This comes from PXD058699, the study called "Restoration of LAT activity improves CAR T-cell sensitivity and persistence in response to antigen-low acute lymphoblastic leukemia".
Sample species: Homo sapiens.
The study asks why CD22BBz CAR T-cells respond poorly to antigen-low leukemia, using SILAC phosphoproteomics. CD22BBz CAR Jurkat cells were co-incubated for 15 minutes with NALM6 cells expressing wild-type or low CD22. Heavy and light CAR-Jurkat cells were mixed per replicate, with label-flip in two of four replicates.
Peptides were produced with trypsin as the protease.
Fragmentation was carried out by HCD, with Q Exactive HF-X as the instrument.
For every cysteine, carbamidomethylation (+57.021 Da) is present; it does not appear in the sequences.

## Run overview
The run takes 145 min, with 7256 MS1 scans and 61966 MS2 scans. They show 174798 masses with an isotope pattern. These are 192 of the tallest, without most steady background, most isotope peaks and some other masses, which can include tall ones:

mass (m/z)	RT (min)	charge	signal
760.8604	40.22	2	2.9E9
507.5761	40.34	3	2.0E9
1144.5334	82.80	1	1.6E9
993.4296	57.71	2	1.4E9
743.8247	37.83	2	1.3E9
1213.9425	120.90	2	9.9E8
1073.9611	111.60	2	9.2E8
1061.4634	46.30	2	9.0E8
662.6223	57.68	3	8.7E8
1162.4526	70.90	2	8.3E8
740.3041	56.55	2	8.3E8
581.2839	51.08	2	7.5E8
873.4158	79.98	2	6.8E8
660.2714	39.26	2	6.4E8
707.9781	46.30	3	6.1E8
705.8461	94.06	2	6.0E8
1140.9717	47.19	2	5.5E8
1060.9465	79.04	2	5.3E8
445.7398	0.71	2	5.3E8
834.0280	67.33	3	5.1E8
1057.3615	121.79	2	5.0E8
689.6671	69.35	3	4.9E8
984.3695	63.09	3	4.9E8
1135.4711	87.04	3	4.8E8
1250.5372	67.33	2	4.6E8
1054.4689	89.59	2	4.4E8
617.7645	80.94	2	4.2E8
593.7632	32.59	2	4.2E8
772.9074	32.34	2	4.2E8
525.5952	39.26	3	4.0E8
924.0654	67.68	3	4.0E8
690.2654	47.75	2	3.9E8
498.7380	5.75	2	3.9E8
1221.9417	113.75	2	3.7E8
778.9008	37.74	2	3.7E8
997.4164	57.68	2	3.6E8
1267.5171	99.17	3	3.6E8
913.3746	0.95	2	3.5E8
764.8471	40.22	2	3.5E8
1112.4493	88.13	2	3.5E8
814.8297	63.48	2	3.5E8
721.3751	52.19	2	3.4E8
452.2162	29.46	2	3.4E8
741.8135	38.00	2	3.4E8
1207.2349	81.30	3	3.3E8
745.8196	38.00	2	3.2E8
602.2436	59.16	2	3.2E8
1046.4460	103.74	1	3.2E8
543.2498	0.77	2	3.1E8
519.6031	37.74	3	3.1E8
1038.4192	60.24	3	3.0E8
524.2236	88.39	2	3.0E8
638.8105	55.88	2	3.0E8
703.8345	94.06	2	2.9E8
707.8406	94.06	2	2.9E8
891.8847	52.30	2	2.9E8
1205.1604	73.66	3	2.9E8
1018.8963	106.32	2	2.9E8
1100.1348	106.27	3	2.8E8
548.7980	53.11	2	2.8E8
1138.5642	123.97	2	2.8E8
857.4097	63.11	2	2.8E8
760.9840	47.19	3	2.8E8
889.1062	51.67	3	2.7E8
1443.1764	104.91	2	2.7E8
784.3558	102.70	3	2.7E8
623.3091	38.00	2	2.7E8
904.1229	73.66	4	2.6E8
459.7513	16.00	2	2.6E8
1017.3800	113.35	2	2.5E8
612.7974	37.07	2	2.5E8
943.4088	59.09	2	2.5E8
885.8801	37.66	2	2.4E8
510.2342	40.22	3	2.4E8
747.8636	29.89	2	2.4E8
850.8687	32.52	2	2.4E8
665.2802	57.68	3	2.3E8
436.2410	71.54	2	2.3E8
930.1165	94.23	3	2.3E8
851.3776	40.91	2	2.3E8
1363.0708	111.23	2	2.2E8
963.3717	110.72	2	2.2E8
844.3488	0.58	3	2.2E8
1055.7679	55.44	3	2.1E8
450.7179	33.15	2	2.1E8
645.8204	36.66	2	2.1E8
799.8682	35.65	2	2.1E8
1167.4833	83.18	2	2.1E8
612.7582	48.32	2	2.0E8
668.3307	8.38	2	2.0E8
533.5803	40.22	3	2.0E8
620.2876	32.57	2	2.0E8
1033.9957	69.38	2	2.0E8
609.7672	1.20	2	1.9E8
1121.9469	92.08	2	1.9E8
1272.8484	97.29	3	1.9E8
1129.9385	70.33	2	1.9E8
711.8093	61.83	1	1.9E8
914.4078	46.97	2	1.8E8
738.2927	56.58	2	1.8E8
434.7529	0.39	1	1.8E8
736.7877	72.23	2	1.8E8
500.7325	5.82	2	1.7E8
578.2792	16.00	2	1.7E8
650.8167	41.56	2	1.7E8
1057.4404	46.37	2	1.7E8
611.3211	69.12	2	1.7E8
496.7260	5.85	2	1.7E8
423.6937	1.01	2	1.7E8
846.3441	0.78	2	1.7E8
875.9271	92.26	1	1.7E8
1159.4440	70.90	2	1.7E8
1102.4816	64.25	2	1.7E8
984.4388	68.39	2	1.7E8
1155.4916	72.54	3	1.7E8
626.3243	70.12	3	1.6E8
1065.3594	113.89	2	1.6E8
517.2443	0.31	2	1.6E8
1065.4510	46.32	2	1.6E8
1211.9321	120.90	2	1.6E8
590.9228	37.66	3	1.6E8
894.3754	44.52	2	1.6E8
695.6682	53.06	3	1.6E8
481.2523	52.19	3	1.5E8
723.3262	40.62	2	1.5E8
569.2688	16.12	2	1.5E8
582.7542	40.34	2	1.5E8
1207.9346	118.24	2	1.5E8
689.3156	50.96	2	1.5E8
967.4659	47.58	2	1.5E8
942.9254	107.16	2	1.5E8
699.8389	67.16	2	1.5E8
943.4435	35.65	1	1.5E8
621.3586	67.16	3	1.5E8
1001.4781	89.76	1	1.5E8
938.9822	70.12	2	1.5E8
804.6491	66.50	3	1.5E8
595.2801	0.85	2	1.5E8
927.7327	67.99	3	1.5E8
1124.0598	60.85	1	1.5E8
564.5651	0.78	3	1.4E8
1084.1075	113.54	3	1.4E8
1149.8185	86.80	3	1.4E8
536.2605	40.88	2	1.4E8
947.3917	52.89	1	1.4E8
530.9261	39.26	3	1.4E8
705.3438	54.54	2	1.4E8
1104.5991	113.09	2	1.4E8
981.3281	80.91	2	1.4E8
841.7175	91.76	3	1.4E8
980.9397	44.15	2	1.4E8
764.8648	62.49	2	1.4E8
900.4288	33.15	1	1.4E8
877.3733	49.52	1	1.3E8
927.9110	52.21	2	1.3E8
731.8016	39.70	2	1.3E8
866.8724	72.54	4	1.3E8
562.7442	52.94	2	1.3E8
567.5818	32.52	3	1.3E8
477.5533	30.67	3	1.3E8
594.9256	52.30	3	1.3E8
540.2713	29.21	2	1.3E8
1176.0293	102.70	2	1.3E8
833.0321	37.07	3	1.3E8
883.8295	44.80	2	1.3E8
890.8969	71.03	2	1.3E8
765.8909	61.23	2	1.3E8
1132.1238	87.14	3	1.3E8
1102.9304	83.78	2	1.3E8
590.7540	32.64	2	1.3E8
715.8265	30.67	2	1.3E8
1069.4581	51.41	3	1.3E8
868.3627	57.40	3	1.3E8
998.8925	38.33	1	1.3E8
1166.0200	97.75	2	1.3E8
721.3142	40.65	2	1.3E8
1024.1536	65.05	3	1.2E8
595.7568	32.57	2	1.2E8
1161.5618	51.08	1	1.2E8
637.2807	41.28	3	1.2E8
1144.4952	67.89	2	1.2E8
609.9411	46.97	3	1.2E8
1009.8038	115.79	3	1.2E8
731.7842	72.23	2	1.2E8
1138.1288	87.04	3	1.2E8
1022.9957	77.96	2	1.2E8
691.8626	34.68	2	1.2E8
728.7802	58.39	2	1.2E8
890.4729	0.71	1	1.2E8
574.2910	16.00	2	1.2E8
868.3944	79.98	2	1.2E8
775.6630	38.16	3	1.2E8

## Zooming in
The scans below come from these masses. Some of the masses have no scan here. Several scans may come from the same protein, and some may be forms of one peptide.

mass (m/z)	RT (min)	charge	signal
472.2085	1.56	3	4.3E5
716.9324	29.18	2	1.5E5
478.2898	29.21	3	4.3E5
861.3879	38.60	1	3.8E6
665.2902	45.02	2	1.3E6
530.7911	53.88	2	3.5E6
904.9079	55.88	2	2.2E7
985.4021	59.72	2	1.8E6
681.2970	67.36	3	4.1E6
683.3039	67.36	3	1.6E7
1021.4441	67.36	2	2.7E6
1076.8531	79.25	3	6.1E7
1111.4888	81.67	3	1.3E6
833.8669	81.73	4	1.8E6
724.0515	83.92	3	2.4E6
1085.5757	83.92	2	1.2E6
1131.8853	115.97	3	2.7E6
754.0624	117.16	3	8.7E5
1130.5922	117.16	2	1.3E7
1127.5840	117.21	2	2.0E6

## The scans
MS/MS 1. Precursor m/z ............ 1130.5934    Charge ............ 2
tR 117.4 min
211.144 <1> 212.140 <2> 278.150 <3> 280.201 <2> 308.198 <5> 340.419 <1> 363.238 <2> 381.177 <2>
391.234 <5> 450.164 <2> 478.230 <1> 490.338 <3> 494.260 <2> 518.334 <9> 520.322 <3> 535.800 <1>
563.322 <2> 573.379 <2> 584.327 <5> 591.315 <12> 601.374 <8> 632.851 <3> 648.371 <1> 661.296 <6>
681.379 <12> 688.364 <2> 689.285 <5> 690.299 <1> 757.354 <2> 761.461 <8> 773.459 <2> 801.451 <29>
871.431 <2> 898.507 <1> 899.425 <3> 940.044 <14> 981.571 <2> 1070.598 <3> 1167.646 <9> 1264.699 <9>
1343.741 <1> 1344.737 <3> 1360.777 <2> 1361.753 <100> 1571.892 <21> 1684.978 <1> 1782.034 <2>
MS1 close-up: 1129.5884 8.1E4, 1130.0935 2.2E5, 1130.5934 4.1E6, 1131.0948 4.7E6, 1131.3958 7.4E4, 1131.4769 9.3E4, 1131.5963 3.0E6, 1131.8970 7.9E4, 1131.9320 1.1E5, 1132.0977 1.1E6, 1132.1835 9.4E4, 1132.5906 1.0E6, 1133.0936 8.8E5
Assignments:
520.32 → y4
648.37 → y5
761.46 → y6
1070.60 → y9
1167.65 → y10
584.33 → y10^2
1264.70 → y11
632.85 → y11^2
1361.75 → y12
681.38 → y12^2
1571.89 → y14
1684.98 → y15
1782.03 → y16
940.04 → y17^2
689.29 → b6
899.43 → b8
1343.74 → y12-18
1344.74 → y12-17
981.57 → y18-98^2
381.18 → b4-98
478.23 → b5-98
591.32 → b6-98
688.36 → b7-98
801.45 → b8-98
898.51 → b9-98
661.30 → a6
871.43 → a8
211.14 → int PL
308.20 → int PPL
518.33 → int PPLPI
Assignment: AET[Phospho]PPLPIPPPPPDIQPLER[Label:13C(6)]
Confidence: 99%
From: Homeobox and leucine zipper protein Homez (HOMEZ, Q8IX15)

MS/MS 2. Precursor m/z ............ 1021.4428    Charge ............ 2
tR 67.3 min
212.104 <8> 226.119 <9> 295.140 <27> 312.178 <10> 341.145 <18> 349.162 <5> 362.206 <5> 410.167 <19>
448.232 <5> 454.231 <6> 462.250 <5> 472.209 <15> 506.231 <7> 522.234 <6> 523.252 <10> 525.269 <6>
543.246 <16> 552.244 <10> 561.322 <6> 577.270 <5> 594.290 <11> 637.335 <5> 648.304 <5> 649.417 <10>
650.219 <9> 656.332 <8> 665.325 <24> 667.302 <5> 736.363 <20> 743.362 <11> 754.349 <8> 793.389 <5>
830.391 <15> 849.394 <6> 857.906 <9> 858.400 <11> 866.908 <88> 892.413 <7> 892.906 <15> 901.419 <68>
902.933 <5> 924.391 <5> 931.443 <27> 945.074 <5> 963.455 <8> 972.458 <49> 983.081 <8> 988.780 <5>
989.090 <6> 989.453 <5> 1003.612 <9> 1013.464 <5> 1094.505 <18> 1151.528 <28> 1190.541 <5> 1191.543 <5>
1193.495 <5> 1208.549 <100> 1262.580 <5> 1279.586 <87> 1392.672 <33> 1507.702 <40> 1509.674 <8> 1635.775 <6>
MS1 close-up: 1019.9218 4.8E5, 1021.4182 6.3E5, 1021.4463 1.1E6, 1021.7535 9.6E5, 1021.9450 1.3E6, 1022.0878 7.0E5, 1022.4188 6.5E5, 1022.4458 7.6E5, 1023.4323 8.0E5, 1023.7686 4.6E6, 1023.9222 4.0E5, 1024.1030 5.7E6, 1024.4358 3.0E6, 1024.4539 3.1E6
Assignments:
312.18 → y2
472.21 → y3
543.25 → y4
656.33 → y5
743.36 → y6
830.39 → y7
931.44 → y8
1094.51 → y9
1151.53 → y10
1208.55 → y11
1279.59 → y12
1392.67 → y13
1507.70 → y14
754.35 → y14^2
866.91 → y16^2
650.22 → b6
1190.54 → y11-18
857.91 → y16-18^2
858.40 → y16-17^2
901.42 → y17-98^2
212.10 → b3-98
552.24 → b6-98
665.33 → b7-98
736.36 → b8-98
793.39 → b9-98
1013.46 → b11-98
972.46 → prec-98^2
226.12 → int PQ
341.15 → int PQD
454.23 → int PQDL
525.27 → int PQDLA
1191.54 → y11-18 13C
Assignment: AAS[Phospho]PQDLAGGYTSSLACHR
Confidence: 99%
From: CDK-activating kinase assembly factor MAT1 (MNAT1, P51948)

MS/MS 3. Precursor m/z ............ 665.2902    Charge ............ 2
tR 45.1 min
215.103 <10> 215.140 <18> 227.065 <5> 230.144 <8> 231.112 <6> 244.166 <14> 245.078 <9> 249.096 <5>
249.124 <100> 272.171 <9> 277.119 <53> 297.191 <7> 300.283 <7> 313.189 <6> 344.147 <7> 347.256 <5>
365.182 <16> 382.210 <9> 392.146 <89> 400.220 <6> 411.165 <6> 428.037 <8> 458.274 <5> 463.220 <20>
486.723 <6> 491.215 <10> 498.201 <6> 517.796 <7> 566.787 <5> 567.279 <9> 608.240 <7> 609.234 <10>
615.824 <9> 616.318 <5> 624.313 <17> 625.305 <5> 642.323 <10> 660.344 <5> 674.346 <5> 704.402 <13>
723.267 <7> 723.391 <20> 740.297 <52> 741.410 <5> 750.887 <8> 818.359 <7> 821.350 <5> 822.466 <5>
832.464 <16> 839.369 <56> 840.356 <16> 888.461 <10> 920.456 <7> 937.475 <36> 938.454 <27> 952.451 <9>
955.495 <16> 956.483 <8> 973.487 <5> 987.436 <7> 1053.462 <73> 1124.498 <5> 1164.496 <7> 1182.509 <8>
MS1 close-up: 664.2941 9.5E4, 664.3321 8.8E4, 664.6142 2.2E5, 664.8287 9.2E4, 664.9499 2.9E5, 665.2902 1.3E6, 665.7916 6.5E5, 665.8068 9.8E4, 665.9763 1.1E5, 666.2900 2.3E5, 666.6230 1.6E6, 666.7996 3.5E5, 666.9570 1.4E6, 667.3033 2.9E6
Assignments:
244.17 → y2
411.17 → y3
498.20 → y4
740.30 → y6
839.37 → y7
1053.46 → y9
1182.51 → y10
277.12 → b2
392.15 → b3
491.22 → b4
313.19 → y3-98
400.22 → y4-98
608.24 → y5-18
609.23 → y5-17
642.32 → y6-98
723.27 → y6-17
821.35 → y7-18
1164.50 → y10-18
249.12 → a2
463.22 → a4
215.10 → int DV
227.07 → int ED-18
245.08 → int ED
344.15 → int EDV
Assignment: FEDVVNQSS[Phospho]PK
Confidence: 98%
From: Nucleolysin TIAR (TIAL1, Q01085)

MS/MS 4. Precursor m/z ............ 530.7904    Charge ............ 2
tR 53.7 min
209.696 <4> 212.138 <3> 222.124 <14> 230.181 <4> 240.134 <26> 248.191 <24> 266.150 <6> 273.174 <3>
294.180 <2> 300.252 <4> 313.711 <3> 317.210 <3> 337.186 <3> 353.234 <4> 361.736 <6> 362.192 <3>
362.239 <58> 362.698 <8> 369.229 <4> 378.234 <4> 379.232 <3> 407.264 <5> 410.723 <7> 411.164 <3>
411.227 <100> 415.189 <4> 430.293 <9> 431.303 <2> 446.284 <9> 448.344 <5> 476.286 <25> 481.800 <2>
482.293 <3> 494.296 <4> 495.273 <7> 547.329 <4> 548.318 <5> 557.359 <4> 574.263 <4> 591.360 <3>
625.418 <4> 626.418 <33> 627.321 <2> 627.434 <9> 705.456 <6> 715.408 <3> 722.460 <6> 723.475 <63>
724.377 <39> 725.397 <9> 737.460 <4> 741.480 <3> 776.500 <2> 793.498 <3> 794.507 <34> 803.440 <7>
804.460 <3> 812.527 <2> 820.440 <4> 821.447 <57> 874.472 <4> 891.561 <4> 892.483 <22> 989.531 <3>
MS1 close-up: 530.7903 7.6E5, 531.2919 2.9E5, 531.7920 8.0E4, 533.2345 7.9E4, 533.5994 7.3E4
Assignments:
248.19 → y2
415.19 → y3
362.70 → y6^2
821.45 → y7
411.23 → y7^2
892.48 → y8
989.53 → y9
495.27 → y9^2
240.13 → b3
337.19 → b4
230.18 → y2-18
317.21 → y3-98
430.29 → y4-98
626.42 → y6-98
313.71 → y6-98^2
723.48 → y7-98
803.44 → y7-18
362.24 → y7-98^2
794.51 → y8-98
874.47 → y8-18
891.56 → y9-98
446.28 → y9-98^2
222.12 → b3-18
715.41 → b8-98
212.14 → a3
481.80 → prec-98^2
266.15 → int PAP
294.18 → int PPV
407.26 → int PPVL
574.26 → int PPVLS[Phospho]
Assignment: APAPPVLS[Phospho]PK[Label:2H(4)]
Confidence: 99%
From: EH domain-binding protein 1 (EHBP1, Q8NDI1)

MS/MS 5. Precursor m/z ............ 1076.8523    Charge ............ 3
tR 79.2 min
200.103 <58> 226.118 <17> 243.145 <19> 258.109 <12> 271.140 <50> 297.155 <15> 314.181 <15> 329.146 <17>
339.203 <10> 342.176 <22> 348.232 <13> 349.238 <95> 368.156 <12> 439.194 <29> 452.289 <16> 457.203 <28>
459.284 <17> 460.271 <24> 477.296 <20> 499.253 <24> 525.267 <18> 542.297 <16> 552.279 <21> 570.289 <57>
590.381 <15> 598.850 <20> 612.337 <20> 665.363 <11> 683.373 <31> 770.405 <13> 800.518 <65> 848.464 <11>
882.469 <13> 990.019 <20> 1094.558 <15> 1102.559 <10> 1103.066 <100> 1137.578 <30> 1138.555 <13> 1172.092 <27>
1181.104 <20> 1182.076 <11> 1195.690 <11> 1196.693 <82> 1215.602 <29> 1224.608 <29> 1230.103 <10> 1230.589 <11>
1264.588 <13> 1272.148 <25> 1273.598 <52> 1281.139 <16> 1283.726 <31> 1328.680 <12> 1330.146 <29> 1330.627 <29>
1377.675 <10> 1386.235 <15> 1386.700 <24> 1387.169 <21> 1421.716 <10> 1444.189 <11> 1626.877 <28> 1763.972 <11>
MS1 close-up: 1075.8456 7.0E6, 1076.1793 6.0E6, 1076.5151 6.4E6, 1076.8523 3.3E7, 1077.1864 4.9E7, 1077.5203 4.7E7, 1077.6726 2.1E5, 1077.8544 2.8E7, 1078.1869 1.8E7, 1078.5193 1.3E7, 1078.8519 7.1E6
Assignments:
349.24 → y3
477.30 → y4
590.38 → y5
800.52 → y7
1196.69 → y12
598.85 → y12^2
1283.73 → y13
1626.88 → y17
882.47 → y18^2
990.02 → y20^2
1103.07 → y22^2
1273.60 → y25^2
1330.15 → y26^2
1444.19 → y28^2
200.10 → b3
271.14 → b4
342.18 → b5
457.20 → b6
570.29 → b7
683.37 → b8
770.41 → b9
459.28 → y4-18
460.27 → y4-17
1094.56 → y22-17^2
1137.58 → y23-98^2
1224.61 → y25-98^2
1264.59 → y25-18^2
1281.14 → y26-98^2
1377.68 → y27-18^2
439.19 → b6-18
552.28 → b7-18
665.36 → b8-18
243.15 → a4
314.18 → a5
542.30 → a7
226.12 → int QP
258.11 → int AAD
329.15 → int AAAD
339.20 → int QPL
452.29 → int QPLL
Assignment: GAAAADLLSSS[Phospho]PESQHGGTQSPGGGQPLLQPTK[Label:2H(4)]
Confidence: 98%
From: Tyrosine-protein phosphatase non-receptor type 23 (PTPN23, Q9H3S7)

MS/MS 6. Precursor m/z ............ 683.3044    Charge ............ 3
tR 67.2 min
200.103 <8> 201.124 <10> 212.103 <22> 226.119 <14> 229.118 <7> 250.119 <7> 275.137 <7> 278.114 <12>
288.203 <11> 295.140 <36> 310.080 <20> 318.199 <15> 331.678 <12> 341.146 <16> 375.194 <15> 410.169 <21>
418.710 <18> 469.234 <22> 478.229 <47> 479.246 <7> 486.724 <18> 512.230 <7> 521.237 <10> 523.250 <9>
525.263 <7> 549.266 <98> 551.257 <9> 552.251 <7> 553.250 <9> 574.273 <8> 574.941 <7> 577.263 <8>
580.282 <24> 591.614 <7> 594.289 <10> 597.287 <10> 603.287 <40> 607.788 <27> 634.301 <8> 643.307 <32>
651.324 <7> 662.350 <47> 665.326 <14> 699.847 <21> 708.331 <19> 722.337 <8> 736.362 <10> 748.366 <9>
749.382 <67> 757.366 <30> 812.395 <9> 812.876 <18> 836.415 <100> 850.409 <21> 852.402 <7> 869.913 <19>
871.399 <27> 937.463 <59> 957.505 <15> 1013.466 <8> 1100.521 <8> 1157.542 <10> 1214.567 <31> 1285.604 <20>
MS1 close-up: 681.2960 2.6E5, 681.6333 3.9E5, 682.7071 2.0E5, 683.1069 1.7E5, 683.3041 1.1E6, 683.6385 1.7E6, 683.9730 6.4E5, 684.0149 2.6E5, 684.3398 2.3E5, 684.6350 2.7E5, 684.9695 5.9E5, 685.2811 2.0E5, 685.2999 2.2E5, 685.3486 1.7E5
Relative to scan 2, this peptide measures about 6.02 Da heavier. Moved by the same mass: that scan's y2 to 318.20, y3 to 478.23, y4 to 549.27, y5 to 662.35, y6 to 749.38.
Assignments:
318.20 → y2
478.23 → y3
549.27 → y4
275.14 → y4^2
662.35 → y5
331.68 → y5^2
749.38 → y6
375.19 → y6^2
836.42 → y7
418.71 → y7^2
937.46 → y8
469.23 → y8^2
1100.52 → y9
1157.54 → y10
1214.57 → y11
607.79 → y11^2
1285.60 → y12
643.31 → y12^2
699.85 → y13^2
757.37 → y14^2
869.91 → y16^2
580.28 → y16^3
310.08 → b3
634.30 → y12-18^2
812.88 → y15-17^2
212.10 → b3-98
665.33 → b7-98
736.36 → b8-98
850.41 → b10-98
1013.47 → b11-98
201.12 → int SL
226.12 → int PQ
229.12 → int DL
278.11 → int GGY
341.15 → int PQD
525.26 → int PQDLA
Assignment: AAS[Phospho]PQDLAGGYTSSLACHR[Label:13C(6)]
Confidence: 99%
From: CDK-activating kinase assembly factor MAT1 (MNAT1, P51948)

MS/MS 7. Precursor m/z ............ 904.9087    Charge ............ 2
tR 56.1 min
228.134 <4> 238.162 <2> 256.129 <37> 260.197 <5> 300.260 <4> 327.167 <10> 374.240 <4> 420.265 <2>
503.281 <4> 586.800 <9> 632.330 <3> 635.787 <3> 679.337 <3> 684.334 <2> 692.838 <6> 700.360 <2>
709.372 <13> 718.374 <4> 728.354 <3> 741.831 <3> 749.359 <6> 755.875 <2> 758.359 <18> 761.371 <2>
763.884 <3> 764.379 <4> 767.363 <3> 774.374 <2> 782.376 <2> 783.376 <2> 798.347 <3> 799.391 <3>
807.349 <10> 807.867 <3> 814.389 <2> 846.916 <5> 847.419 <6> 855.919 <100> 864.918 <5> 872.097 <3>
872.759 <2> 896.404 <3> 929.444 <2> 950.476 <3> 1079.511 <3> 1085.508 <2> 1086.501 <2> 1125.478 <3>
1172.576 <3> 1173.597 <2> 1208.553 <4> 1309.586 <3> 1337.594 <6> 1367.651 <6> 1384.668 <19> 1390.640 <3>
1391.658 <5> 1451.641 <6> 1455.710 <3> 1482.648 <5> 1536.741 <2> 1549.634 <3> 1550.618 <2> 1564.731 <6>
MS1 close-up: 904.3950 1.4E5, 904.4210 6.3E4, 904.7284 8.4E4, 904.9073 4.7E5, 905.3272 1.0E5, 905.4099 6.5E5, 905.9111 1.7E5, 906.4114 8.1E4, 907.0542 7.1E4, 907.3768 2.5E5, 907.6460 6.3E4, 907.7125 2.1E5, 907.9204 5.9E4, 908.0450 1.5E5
Assignments:
260.20 → y2
374.24 → y3
503.28 → y4
632.33 → y5
761.37 → y6
635.79 → y10^2
1482.65 → y12
741.83 → y12^2
256.13 → b3
327.17 → b4
782.38 → b8
1549.63 → b14
929.44 → y8-98
1172.58 → y10-98
586.80 → y10-98^2
1384.67 → y12-98
692.84 → y12-98^2
1455.71 → y13-98
728.35 → y13-98^2
763.88 → y14-98^2
799.39 → y15-98^2
764.38 → b8-18
950.48 → b10-98
1079.51 → b11-98
1208.55 → b12-98
1337.59 → b13-98
1451.64 → b14-98
1564.73 → b15-98
228.13 → a3
855.92 → prec-98^2
896.40 → prec-17^2
Assignment: [Acetyl]-AAAAPDSRVS[Phospho]EEENLK
Confidence: 85%
Close rivals: [Acetyl]-AAAAPDS[Phospho]RVSEEENLK (confidence 15%)
From: RRP15-like protein (RRP15, Q9Y3B9)

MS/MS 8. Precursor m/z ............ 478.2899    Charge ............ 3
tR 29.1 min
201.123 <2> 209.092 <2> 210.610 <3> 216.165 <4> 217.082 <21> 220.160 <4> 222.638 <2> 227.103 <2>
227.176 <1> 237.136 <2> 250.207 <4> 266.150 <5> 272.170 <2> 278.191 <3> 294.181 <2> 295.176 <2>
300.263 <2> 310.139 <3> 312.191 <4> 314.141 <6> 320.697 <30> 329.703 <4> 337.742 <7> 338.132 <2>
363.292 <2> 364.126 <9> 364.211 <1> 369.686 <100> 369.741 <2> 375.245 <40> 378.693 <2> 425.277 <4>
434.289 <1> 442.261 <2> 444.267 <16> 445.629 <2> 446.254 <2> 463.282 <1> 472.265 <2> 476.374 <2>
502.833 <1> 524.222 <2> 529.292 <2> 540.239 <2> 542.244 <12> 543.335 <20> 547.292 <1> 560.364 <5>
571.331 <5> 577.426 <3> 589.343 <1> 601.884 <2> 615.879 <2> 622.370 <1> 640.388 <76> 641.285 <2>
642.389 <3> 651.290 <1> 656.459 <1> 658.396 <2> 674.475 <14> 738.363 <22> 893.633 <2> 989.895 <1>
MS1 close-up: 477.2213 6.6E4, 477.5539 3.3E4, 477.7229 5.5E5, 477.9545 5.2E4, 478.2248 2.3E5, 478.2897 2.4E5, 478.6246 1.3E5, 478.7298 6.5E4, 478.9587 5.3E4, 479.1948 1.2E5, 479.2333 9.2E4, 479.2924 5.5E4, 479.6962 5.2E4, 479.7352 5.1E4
Assignments:
250.21 → y2
363.29 → y3
476.37 → y4
577.43 → y5
674.48 → y6
337.74 → y6^2
893.63 → y8
560.36 → y10^2
314.14 → b2
540.24 → b4
656.46 → y6-18
502.83 → y9-18^2
601.88 → y11-98^2
216.17 → b2-98
442.26 → b4-98
529.29 → b5-98
543.34 → b10-98^2
445.63 → prec-98^3
Assignment: K[Label:2H(4)]T[Phospho]PESK[Label:2H(4)]PTILVK[Label:2H(4)]
Confidence: 99%
From: RRP15-like protein (RRP15, Q9Y3B9)

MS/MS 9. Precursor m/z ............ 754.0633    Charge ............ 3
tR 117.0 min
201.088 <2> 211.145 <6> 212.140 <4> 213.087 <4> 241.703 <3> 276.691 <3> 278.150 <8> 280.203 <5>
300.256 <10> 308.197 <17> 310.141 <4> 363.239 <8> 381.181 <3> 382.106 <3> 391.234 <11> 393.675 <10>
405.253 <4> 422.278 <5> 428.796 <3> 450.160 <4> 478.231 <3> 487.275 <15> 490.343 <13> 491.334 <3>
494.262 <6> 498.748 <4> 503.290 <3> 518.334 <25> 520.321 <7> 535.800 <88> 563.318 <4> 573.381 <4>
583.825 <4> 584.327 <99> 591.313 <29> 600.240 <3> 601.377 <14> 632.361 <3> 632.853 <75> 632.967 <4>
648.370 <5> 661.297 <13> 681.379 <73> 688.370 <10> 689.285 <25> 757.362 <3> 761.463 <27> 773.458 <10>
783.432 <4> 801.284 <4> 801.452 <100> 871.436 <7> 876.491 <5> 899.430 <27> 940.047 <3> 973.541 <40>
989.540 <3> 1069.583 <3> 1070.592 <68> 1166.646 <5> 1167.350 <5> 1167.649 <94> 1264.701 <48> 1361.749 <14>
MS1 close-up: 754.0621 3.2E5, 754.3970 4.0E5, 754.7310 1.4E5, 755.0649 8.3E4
The same neutral mass as scan 1, in a different charge state and at about the same time. The peaks in common include that scan's y9, y10, y10^2, y11, y11^2, y12, y12^2 and y17^2.
Assignments:
212.14 → y3^2
520.32 → y4
648.37 → y5
761.46 → y6
876.49 → y7
973.54 → y8
487.28 → y8^2
1070.59 → y9
535.80 → y9^2
1167.65 → y10
584.33 → y10^2
1264.70 → y11
632.85 → y11^2
1361.75 → y12
681.38 → y12^2
940.05 → y17^2
201.09 → b2
382.11 → b3
689.29 → b6
899.43 → b8
405.25 → y3-18
503.29 → y4-17
381.18 → b4-98
478.23 → b5-98
591.31 → b6-98
688.37 → b7-98
801.45 → b8-98
661.30 → a6
871.44 → a8
211.15 → int PL
213.09 → int PD
308.20 → int PPL
310.14 → int PPD
518.33 → int PPLPI
Assignment: AET[Phospho]PPLPIPPPPPDIQPLER[Label:13C(6)]
Confidence: 99%
From: Homeobox and leucine zipper protein Homez (HOMEZ, Q8IX15)

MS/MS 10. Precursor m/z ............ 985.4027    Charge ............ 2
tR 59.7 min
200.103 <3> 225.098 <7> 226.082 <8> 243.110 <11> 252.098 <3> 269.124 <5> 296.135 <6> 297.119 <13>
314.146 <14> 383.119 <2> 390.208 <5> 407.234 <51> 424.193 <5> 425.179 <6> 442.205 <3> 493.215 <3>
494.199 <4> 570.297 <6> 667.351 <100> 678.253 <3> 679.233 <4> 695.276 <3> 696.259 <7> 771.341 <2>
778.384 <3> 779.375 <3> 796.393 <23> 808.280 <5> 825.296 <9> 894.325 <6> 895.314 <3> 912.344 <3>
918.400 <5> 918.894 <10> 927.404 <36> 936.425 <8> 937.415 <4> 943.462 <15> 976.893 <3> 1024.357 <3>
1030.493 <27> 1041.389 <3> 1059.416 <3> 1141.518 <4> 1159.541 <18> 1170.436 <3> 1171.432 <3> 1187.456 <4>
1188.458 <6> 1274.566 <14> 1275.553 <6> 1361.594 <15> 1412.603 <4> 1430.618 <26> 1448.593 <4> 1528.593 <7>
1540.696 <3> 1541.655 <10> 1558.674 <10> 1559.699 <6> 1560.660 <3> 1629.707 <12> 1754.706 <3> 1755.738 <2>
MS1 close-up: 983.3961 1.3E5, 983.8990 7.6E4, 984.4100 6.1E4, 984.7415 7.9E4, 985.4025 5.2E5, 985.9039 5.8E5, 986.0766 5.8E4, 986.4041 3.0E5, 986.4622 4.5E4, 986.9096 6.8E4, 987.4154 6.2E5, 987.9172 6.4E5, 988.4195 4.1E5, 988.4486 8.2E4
Assignments:
407.23 → y3
570.30 → y4
667.35 → y5
796.39 → y6
943.46 → y7
1030.49 → y8
1159.54 → y9
1274.57 → y10
1361.59 → y11
1528.59 → y12
243.11 → b2
314.15 → b3
442.21 → b4
390.21 → y3-17
778.38 → y6-18
1141.52 → y9-18
1430.62 → y12-98
1558.67 → y13-98
1629.71 → y14-98
225.10 → b2-18
226.08 → b2-17
296.14 → b3-18
297.12 → b3-17
424.19 → b4-18
425.18 → b4-17
976.89 → prec-17^2
200.10 → int AQ
Assignment: QNAQS[Phospho]SDESFEPYPER[Label:13C(6)]
Confidence: 98%
From: Zinc finger protein 276 (ZNF276, Q8N554)

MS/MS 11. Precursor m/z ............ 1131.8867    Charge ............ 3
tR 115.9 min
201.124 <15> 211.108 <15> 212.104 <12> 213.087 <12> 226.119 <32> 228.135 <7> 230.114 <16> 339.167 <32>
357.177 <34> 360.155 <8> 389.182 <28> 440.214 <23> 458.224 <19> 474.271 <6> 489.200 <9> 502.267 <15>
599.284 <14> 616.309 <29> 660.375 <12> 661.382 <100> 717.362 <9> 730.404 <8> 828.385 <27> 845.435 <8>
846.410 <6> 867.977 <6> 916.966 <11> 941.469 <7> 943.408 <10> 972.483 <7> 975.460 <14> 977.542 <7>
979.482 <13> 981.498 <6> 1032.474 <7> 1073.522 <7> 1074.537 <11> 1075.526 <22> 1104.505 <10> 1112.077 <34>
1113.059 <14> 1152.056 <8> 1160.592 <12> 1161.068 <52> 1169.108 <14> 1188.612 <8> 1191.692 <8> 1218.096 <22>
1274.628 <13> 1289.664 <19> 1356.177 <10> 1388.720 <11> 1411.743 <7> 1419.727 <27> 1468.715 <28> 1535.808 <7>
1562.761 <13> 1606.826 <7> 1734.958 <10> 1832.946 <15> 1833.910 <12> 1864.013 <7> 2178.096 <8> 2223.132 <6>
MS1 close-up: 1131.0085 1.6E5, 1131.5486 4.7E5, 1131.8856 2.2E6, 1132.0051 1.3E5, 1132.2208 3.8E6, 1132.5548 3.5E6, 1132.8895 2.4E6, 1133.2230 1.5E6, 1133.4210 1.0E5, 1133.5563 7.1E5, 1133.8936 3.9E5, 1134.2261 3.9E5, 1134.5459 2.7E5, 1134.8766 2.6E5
Assignments:
661.38 → y6
828.39 → y7
943.41 → y8
1075.53 → y9
1188.61 → y10
1289.66 → y11
1388.72 → y12
1535.81 → y13
1606.83 → y14
1832.95 → y16
916.97 → y16^2
981.50 → y17^2
1161.07 → y20^2
1218.10 → y21^2
1274.63 → y22^2
1356.18 → y23^2
1468.72 → y25^2
357.18 → b3
458.22 → b4
846.41 → b7
1073.52 → b9
730.40 → y7-98
845.44 → y8-98
977.54 → y9-98
1191.69 → y11-98
1734.96 → y16-98
867.98 → y16-98^2
1864.01 → y17-98
972.48 → y17-18^2
2223.13 → y20-98
1112.08 → y20-98^2
1152.06 → y20-18^2
1169.11 → y21-98^2
1419.73 → y25-98^2
211.11 → b2-18
339.17 → b3-18
440.21 → b4-18
941.47 → b8-18
201.12 → a2
212.10 → int NP
226.12 → int PQ
228.14 → int VQ
230.11 → int QT
360.16 → int PFD
389.18 → int PQY
489.20 → int PFDE
502.27 → int PQYL
616.31 → int PQYLN
Assignment: EVQTPQYLNPFDEPEAFVTIK[Label:2H(4)]DS[Phospho]PPQSTK[Label:2H(4)]
Confidence: 98%
From: EH domain-binding protein 1 (EHBP1, Q8NDI1)

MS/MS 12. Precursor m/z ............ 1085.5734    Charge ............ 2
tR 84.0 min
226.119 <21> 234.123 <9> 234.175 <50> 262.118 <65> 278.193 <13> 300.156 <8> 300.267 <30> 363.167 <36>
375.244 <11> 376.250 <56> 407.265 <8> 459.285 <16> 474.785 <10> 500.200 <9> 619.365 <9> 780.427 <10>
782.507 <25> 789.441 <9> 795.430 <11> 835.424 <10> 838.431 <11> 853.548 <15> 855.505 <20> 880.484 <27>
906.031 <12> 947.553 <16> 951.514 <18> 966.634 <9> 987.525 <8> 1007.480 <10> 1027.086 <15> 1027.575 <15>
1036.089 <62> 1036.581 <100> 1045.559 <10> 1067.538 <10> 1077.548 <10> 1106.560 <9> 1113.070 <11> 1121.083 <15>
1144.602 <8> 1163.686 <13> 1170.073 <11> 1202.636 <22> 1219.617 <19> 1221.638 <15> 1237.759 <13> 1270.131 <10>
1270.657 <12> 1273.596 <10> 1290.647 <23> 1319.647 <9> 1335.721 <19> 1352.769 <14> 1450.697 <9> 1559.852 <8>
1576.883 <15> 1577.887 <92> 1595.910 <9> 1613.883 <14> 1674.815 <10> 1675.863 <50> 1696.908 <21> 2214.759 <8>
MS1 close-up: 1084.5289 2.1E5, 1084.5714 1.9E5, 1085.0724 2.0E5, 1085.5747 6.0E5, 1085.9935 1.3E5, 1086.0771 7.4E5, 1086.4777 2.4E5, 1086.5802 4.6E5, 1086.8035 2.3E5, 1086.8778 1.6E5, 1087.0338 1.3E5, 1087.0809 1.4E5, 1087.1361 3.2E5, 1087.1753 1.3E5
Assignments:
376.25 → y3
880.48 → y7
951.51 → y8
1163.69 → y10
1335.72 → y12
1675.86 → y15
838.43 → y15^2
262.12 → b2
363.17 → b3
835.42 → b7
1007.48 → b9
1219.62 → b11
1290.65 → b12
1613.88 → b15
459.29 → y4-98
782.51 → y7-98
853.55 → y8-98
966.63 → y9-98
1237.76 → y12-98
1352.77 → y13-98
1577.89 → y15-98
789.44 → y15-98^2
855.51 → y16-98^2
906.03 → y17-98^2
1696.91 → b16-98
234.12 → a2
1036.58 → prec-98^2
226.12 → int PQ
234.18 → int TK[Label:2H(4)]
Assignment: NFTK[Label:2H(4)]PQDGDVIAPLIT[Phospho]PQK[Label:2H(4)]
Confidence: 99%
From: Deoxynucleoside triphosphate triphosphohydrolase SAMHD1 (SAMHD1, Q9Y3Z3)

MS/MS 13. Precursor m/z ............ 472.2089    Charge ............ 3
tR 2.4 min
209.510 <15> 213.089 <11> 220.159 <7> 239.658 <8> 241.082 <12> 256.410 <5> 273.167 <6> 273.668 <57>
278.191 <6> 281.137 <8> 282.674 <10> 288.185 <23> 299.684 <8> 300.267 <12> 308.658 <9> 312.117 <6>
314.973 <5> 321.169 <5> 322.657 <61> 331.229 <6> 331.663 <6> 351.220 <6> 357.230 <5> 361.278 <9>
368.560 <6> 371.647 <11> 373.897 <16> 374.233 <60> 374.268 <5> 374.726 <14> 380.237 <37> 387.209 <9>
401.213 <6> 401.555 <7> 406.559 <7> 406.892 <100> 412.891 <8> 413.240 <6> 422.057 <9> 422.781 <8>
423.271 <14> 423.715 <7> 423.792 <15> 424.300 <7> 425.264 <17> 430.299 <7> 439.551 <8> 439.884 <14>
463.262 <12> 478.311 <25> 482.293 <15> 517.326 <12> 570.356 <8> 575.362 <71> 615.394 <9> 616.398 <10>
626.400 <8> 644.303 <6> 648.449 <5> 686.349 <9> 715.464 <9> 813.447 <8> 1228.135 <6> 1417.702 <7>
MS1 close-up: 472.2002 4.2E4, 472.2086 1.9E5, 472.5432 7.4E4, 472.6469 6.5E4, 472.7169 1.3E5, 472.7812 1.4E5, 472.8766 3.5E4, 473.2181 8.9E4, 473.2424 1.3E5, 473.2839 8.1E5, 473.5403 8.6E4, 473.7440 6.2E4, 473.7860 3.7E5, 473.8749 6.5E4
Assignments: none
Assignment: none found

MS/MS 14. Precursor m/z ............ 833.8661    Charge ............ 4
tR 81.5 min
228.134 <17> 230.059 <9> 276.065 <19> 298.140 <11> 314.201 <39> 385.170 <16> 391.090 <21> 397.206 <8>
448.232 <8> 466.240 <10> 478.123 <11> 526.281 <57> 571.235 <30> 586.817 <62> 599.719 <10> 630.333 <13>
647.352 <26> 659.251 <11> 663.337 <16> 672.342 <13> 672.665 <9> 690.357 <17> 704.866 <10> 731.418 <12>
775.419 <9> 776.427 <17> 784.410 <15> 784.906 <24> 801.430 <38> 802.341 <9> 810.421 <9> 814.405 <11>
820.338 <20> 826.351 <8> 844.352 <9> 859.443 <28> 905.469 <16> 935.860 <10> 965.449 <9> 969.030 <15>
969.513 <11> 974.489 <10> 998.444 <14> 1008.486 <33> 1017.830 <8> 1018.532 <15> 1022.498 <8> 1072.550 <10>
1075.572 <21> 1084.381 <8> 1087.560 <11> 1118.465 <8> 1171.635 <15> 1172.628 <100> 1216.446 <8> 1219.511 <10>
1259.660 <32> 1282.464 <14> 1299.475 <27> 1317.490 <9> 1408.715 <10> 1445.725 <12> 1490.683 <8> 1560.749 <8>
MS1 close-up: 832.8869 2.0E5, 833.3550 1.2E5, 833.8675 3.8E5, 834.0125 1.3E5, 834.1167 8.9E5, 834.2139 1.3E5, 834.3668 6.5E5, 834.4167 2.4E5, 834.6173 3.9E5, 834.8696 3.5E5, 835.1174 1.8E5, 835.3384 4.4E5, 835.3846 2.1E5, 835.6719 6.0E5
Assignments:
314.20 → y2
526.28 → y4
663.34 → y5
776.43 → y6
905.47 → y7
1075.57 → y9
1172.63 → y10
586.82 → y10^2
1259.66 → y11
630.33 → y11^2
1445.73 → y12
1560.75 → y13
1008.49 → y18^2
672.67 → y18^3
276.07 → b2
391.09 → b3
478.12 → b4
1216.45 → b10
1317.49 → b11
659.25 → b11^2
820.34 → b7-98
1084.38 → b9-18
1118.47 → b10-98
599.72 → b10-18^2
1219.51 → b11-98
1299.48 → b11-18
802.34 → b15-98^2
935.86 → b17-17^2
385.17 → int PSAE
397.21 → int PGLE
571.24 → int PSAEAD
647.35 → int PGLELH
Assignment: CDDSPR[Label:13C(6)]T[Phospho]PSNTPSAEADWSPGLELHPDYK[Label:2H(4)]
Confidence: 85%
Close rivals: CDDS[Phospho]PR[Label:13C(6)]TPSNTPSAEADWSPGLELHPDYK[Label:2H(4)] (confidence 10%)
From: Deoxynucleoside triphosphate triphosphohydrolase SAMHD1 (SAMHD1, Q9Y3Z3)

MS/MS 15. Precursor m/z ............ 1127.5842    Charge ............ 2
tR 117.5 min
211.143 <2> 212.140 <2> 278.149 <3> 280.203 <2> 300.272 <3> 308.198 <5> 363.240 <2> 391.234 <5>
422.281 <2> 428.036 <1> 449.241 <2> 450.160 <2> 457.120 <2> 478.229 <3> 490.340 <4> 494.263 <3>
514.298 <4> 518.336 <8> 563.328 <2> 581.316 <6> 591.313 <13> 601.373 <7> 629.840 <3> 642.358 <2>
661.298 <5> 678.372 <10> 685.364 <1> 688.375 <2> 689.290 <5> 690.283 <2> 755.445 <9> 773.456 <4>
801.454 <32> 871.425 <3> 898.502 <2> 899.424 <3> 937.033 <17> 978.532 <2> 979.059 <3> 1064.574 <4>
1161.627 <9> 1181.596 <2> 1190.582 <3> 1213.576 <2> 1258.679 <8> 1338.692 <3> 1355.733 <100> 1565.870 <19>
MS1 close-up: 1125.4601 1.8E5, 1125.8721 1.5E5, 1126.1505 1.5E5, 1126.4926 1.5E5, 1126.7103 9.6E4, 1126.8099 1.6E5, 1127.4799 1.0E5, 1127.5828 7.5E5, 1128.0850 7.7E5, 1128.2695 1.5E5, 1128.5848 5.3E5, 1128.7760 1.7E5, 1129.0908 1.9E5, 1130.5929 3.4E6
Against scan 9, this peptide measures about 6.01 Da lighter. The peaks in common include that scan's b6 and b8. Shifted by that mass: scan 9's y4 to 514.30, y5 to 642.36, y6 to 755.45, y9 to 1064.57, y10 to 1161.63.
Assignments:
514.30 → y4
642.36 → y5
755.45 → y6
1064.57 → y9
1161.63 → y10
581.32 → y10^2
1258.68 → y11
629.84 → y11^2
1355.73 → y12
678.37 → y12^2
1565.87 → y14
937.03 → y17^2
689.29 → b6
899.42 → b8
1190.58 → b11
478.23 → b5-98
591.31 → b6-98
801.45 → b8-98
898.50 → b9-98
661.30 → a6
211.14 → int PL
308.20 → int PPL
518.34 → int PPLPI
Assignment: AET[Phospho]PPLPIPPPPPDIQPLER
Confidence: 99%
From: Homeobox and leucine zipper protein Homez (HOMEZ, Q8IX15)

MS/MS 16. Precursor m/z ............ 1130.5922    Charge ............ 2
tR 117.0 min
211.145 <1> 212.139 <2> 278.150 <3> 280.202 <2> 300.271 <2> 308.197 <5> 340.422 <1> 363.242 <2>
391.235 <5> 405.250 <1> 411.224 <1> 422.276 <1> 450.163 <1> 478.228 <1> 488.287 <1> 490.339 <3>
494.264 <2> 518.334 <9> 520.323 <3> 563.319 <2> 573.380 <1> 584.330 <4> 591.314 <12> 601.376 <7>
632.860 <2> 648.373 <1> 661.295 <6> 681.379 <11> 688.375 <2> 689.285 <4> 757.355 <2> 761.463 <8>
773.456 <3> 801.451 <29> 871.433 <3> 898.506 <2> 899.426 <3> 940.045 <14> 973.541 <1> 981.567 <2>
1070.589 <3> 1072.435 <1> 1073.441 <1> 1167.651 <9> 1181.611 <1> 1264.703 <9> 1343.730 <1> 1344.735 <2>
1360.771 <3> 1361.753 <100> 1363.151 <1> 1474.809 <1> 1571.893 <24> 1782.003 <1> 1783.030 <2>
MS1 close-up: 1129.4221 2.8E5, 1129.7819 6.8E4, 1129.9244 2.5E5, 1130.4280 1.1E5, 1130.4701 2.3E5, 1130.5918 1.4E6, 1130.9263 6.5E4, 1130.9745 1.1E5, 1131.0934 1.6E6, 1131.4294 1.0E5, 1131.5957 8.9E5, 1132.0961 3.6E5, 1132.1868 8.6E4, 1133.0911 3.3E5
The same neutral mass as scan 9, at another charge and at about the same time. Recurring here: scan 9's y9, y10, y10^2, y11, y11^2, y12, y12^2 and y17^2.
Assignments:
520.32 → y4
648.37 → y5
761.46 → y6
973.54 → y8
1070.59 → y9
1167.65 → y10
584.33 → y10^2
1264.70 → y11
632.86 → y11^2
1361.75 → y12
681.38 → y12^2
1571.89 → y14
1782.00 → y16
940.05 → y17^2
689.29 → b6
899.43 → b8
405.25 → y3-18
1343.73 → y12-18
1344.74 → y12-17
981.57 → y18-98^2
478.23 → b5-98
591.31 → b6-98
688.38 → b7-98
801.45 → b8-98
898.51 → b9-98
661.30 → a6
871.43 → a8
211.15 → int PL
308.20 → int PPL
518.33 → int PPLPI
Assignment: AET[Phospho]PPLPIPPPPPDIQPLER[Label:13C(6)]
Confidence: 99%
From: Homeobox and leucine zipper protein Homez (HOMEZ, Q8IX15)

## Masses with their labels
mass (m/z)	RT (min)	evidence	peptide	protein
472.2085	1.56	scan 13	not assigned	-
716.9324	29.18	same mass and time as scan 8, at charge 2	K[Label:2H(4)]T[Phospho]PESK[Label:2H(4)]PTILVK[Label:2H(4)]	RRP15
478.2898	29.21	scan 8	K[Label:2H(4)]T[Phospho]PESK[Label:2H(4)]PTILVK[Label:2H(4)]	RRP15
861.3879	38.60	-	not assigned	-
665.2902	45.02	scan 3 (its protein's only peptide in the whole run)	FEDVVNQSS[Phospho]PK	TIAL1 (rests on one peptide)
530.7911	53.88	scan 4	APAPPVLS[Phospho]PK[Label:2H(4)]	EHBP1
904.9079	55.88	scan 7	[Acetyl]-AAAAPDSRVS[Phospho]EEENLK (site uncertain)	RRP15
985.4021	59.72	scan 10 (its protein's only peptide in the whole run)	QNAQS[Phospho]SDESFEPYPER[Label:13C(6)]	ZNF276 (rests on one peptide)
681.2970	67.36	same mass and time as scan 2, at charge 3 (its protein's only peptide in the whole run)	AAS[Phospho]PQDLAGGYTSSLACHR	MNAT1 (rests on one peptide)
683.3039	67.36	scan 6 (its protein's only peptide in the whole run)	AAS[Phospho]PQDLAGGYTSSLACHR[Label:13C(6)]	MNAT1 (rests on one peptide)
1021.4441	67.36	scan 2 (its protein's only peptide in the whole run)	AAS[Phospho]PQDLAGGYTSSLACHR	MNAT1 (rests on one peptide)
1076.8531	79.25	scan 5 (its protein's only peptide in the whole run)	GAAAADLLSSS[Phospho]PESQHGGTQSPGGGQPLLQPTK[Label:2H(4)]	PTPN23 (rests on one peptide)
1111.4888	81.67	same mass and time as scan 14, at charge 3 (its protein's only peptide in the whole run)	CDDSPR[Label:13C(6)]T[Phospho]PSNTPSAEADWSPGLELHPDYK[Label:2H(4)] (site uncertain)	SAMHD1 (rests on one peptide)
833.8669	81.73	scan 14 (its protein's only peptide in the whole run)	CDDSPR[Label:13C(6)]T[Phospho]PSNTPSAEADWSPGLELHPDYK[Label:2H(4)] (site uncertain)	SAMHD1 (rests on one peptide)
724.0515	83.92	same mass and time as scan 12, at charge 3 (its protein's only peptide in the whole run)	NFTK[Label:2H(4)]PQDGDVIAPLIT[Phospho]PQK[Label:2H(4)]	SAMHD1 (rests on one peptide)
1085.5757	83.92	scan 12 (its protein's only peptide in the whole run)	NFTK[Label:2H(4)]PQDGDVIAPLIT[Phospho]PQK[Label:2H(4)]	SAMHD1 (rests on one peptide)
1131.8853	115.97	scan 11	EVQTPQYLNPFDEPEAFVTIK[Label:2H(4)]DS[Phospho]PPQSTK[Label:2H(4)]	EHBP1
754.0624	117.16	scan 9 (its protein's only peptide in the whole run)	AET[Phospho]PPLPIPPPPPDIQPLER[Label:13C(6)]	HOMEZ (rests on one peptide)
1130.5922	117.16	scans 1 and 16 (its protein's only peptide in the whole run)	AET[Phospho]PPLPIPPPPPDIQPLER[Label:13C(6)]	HOMEZ (rests on one peptide)
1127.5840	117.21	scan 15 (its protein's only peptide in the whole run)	AET[Phospho]PPLPIPPPPPDIQPLER	HOMEZ (rests on one peptide)

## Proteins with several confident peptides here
- Scans 4 and 11: 2 peptides of EH domain-binding protein 1 (EHBP1, Q8NDI1). These scans cover residues 313-341 and 401-410 of its 1231 residues.
- Scans 7 and 8: 2 peptides of RRP15-like protein (RRP15, Q9Y3B9). These scans cover residues 2-17 and 103-114 of its 282 residues.
- Scans 12 and 14: 2 peptides of Deoxynucleoside triphosphate triphosphohydrolase SAMHD1 (SAMHD1, Q9Y3Z3). These scans cover residues 15-43 and 577-595 of its 626 residues.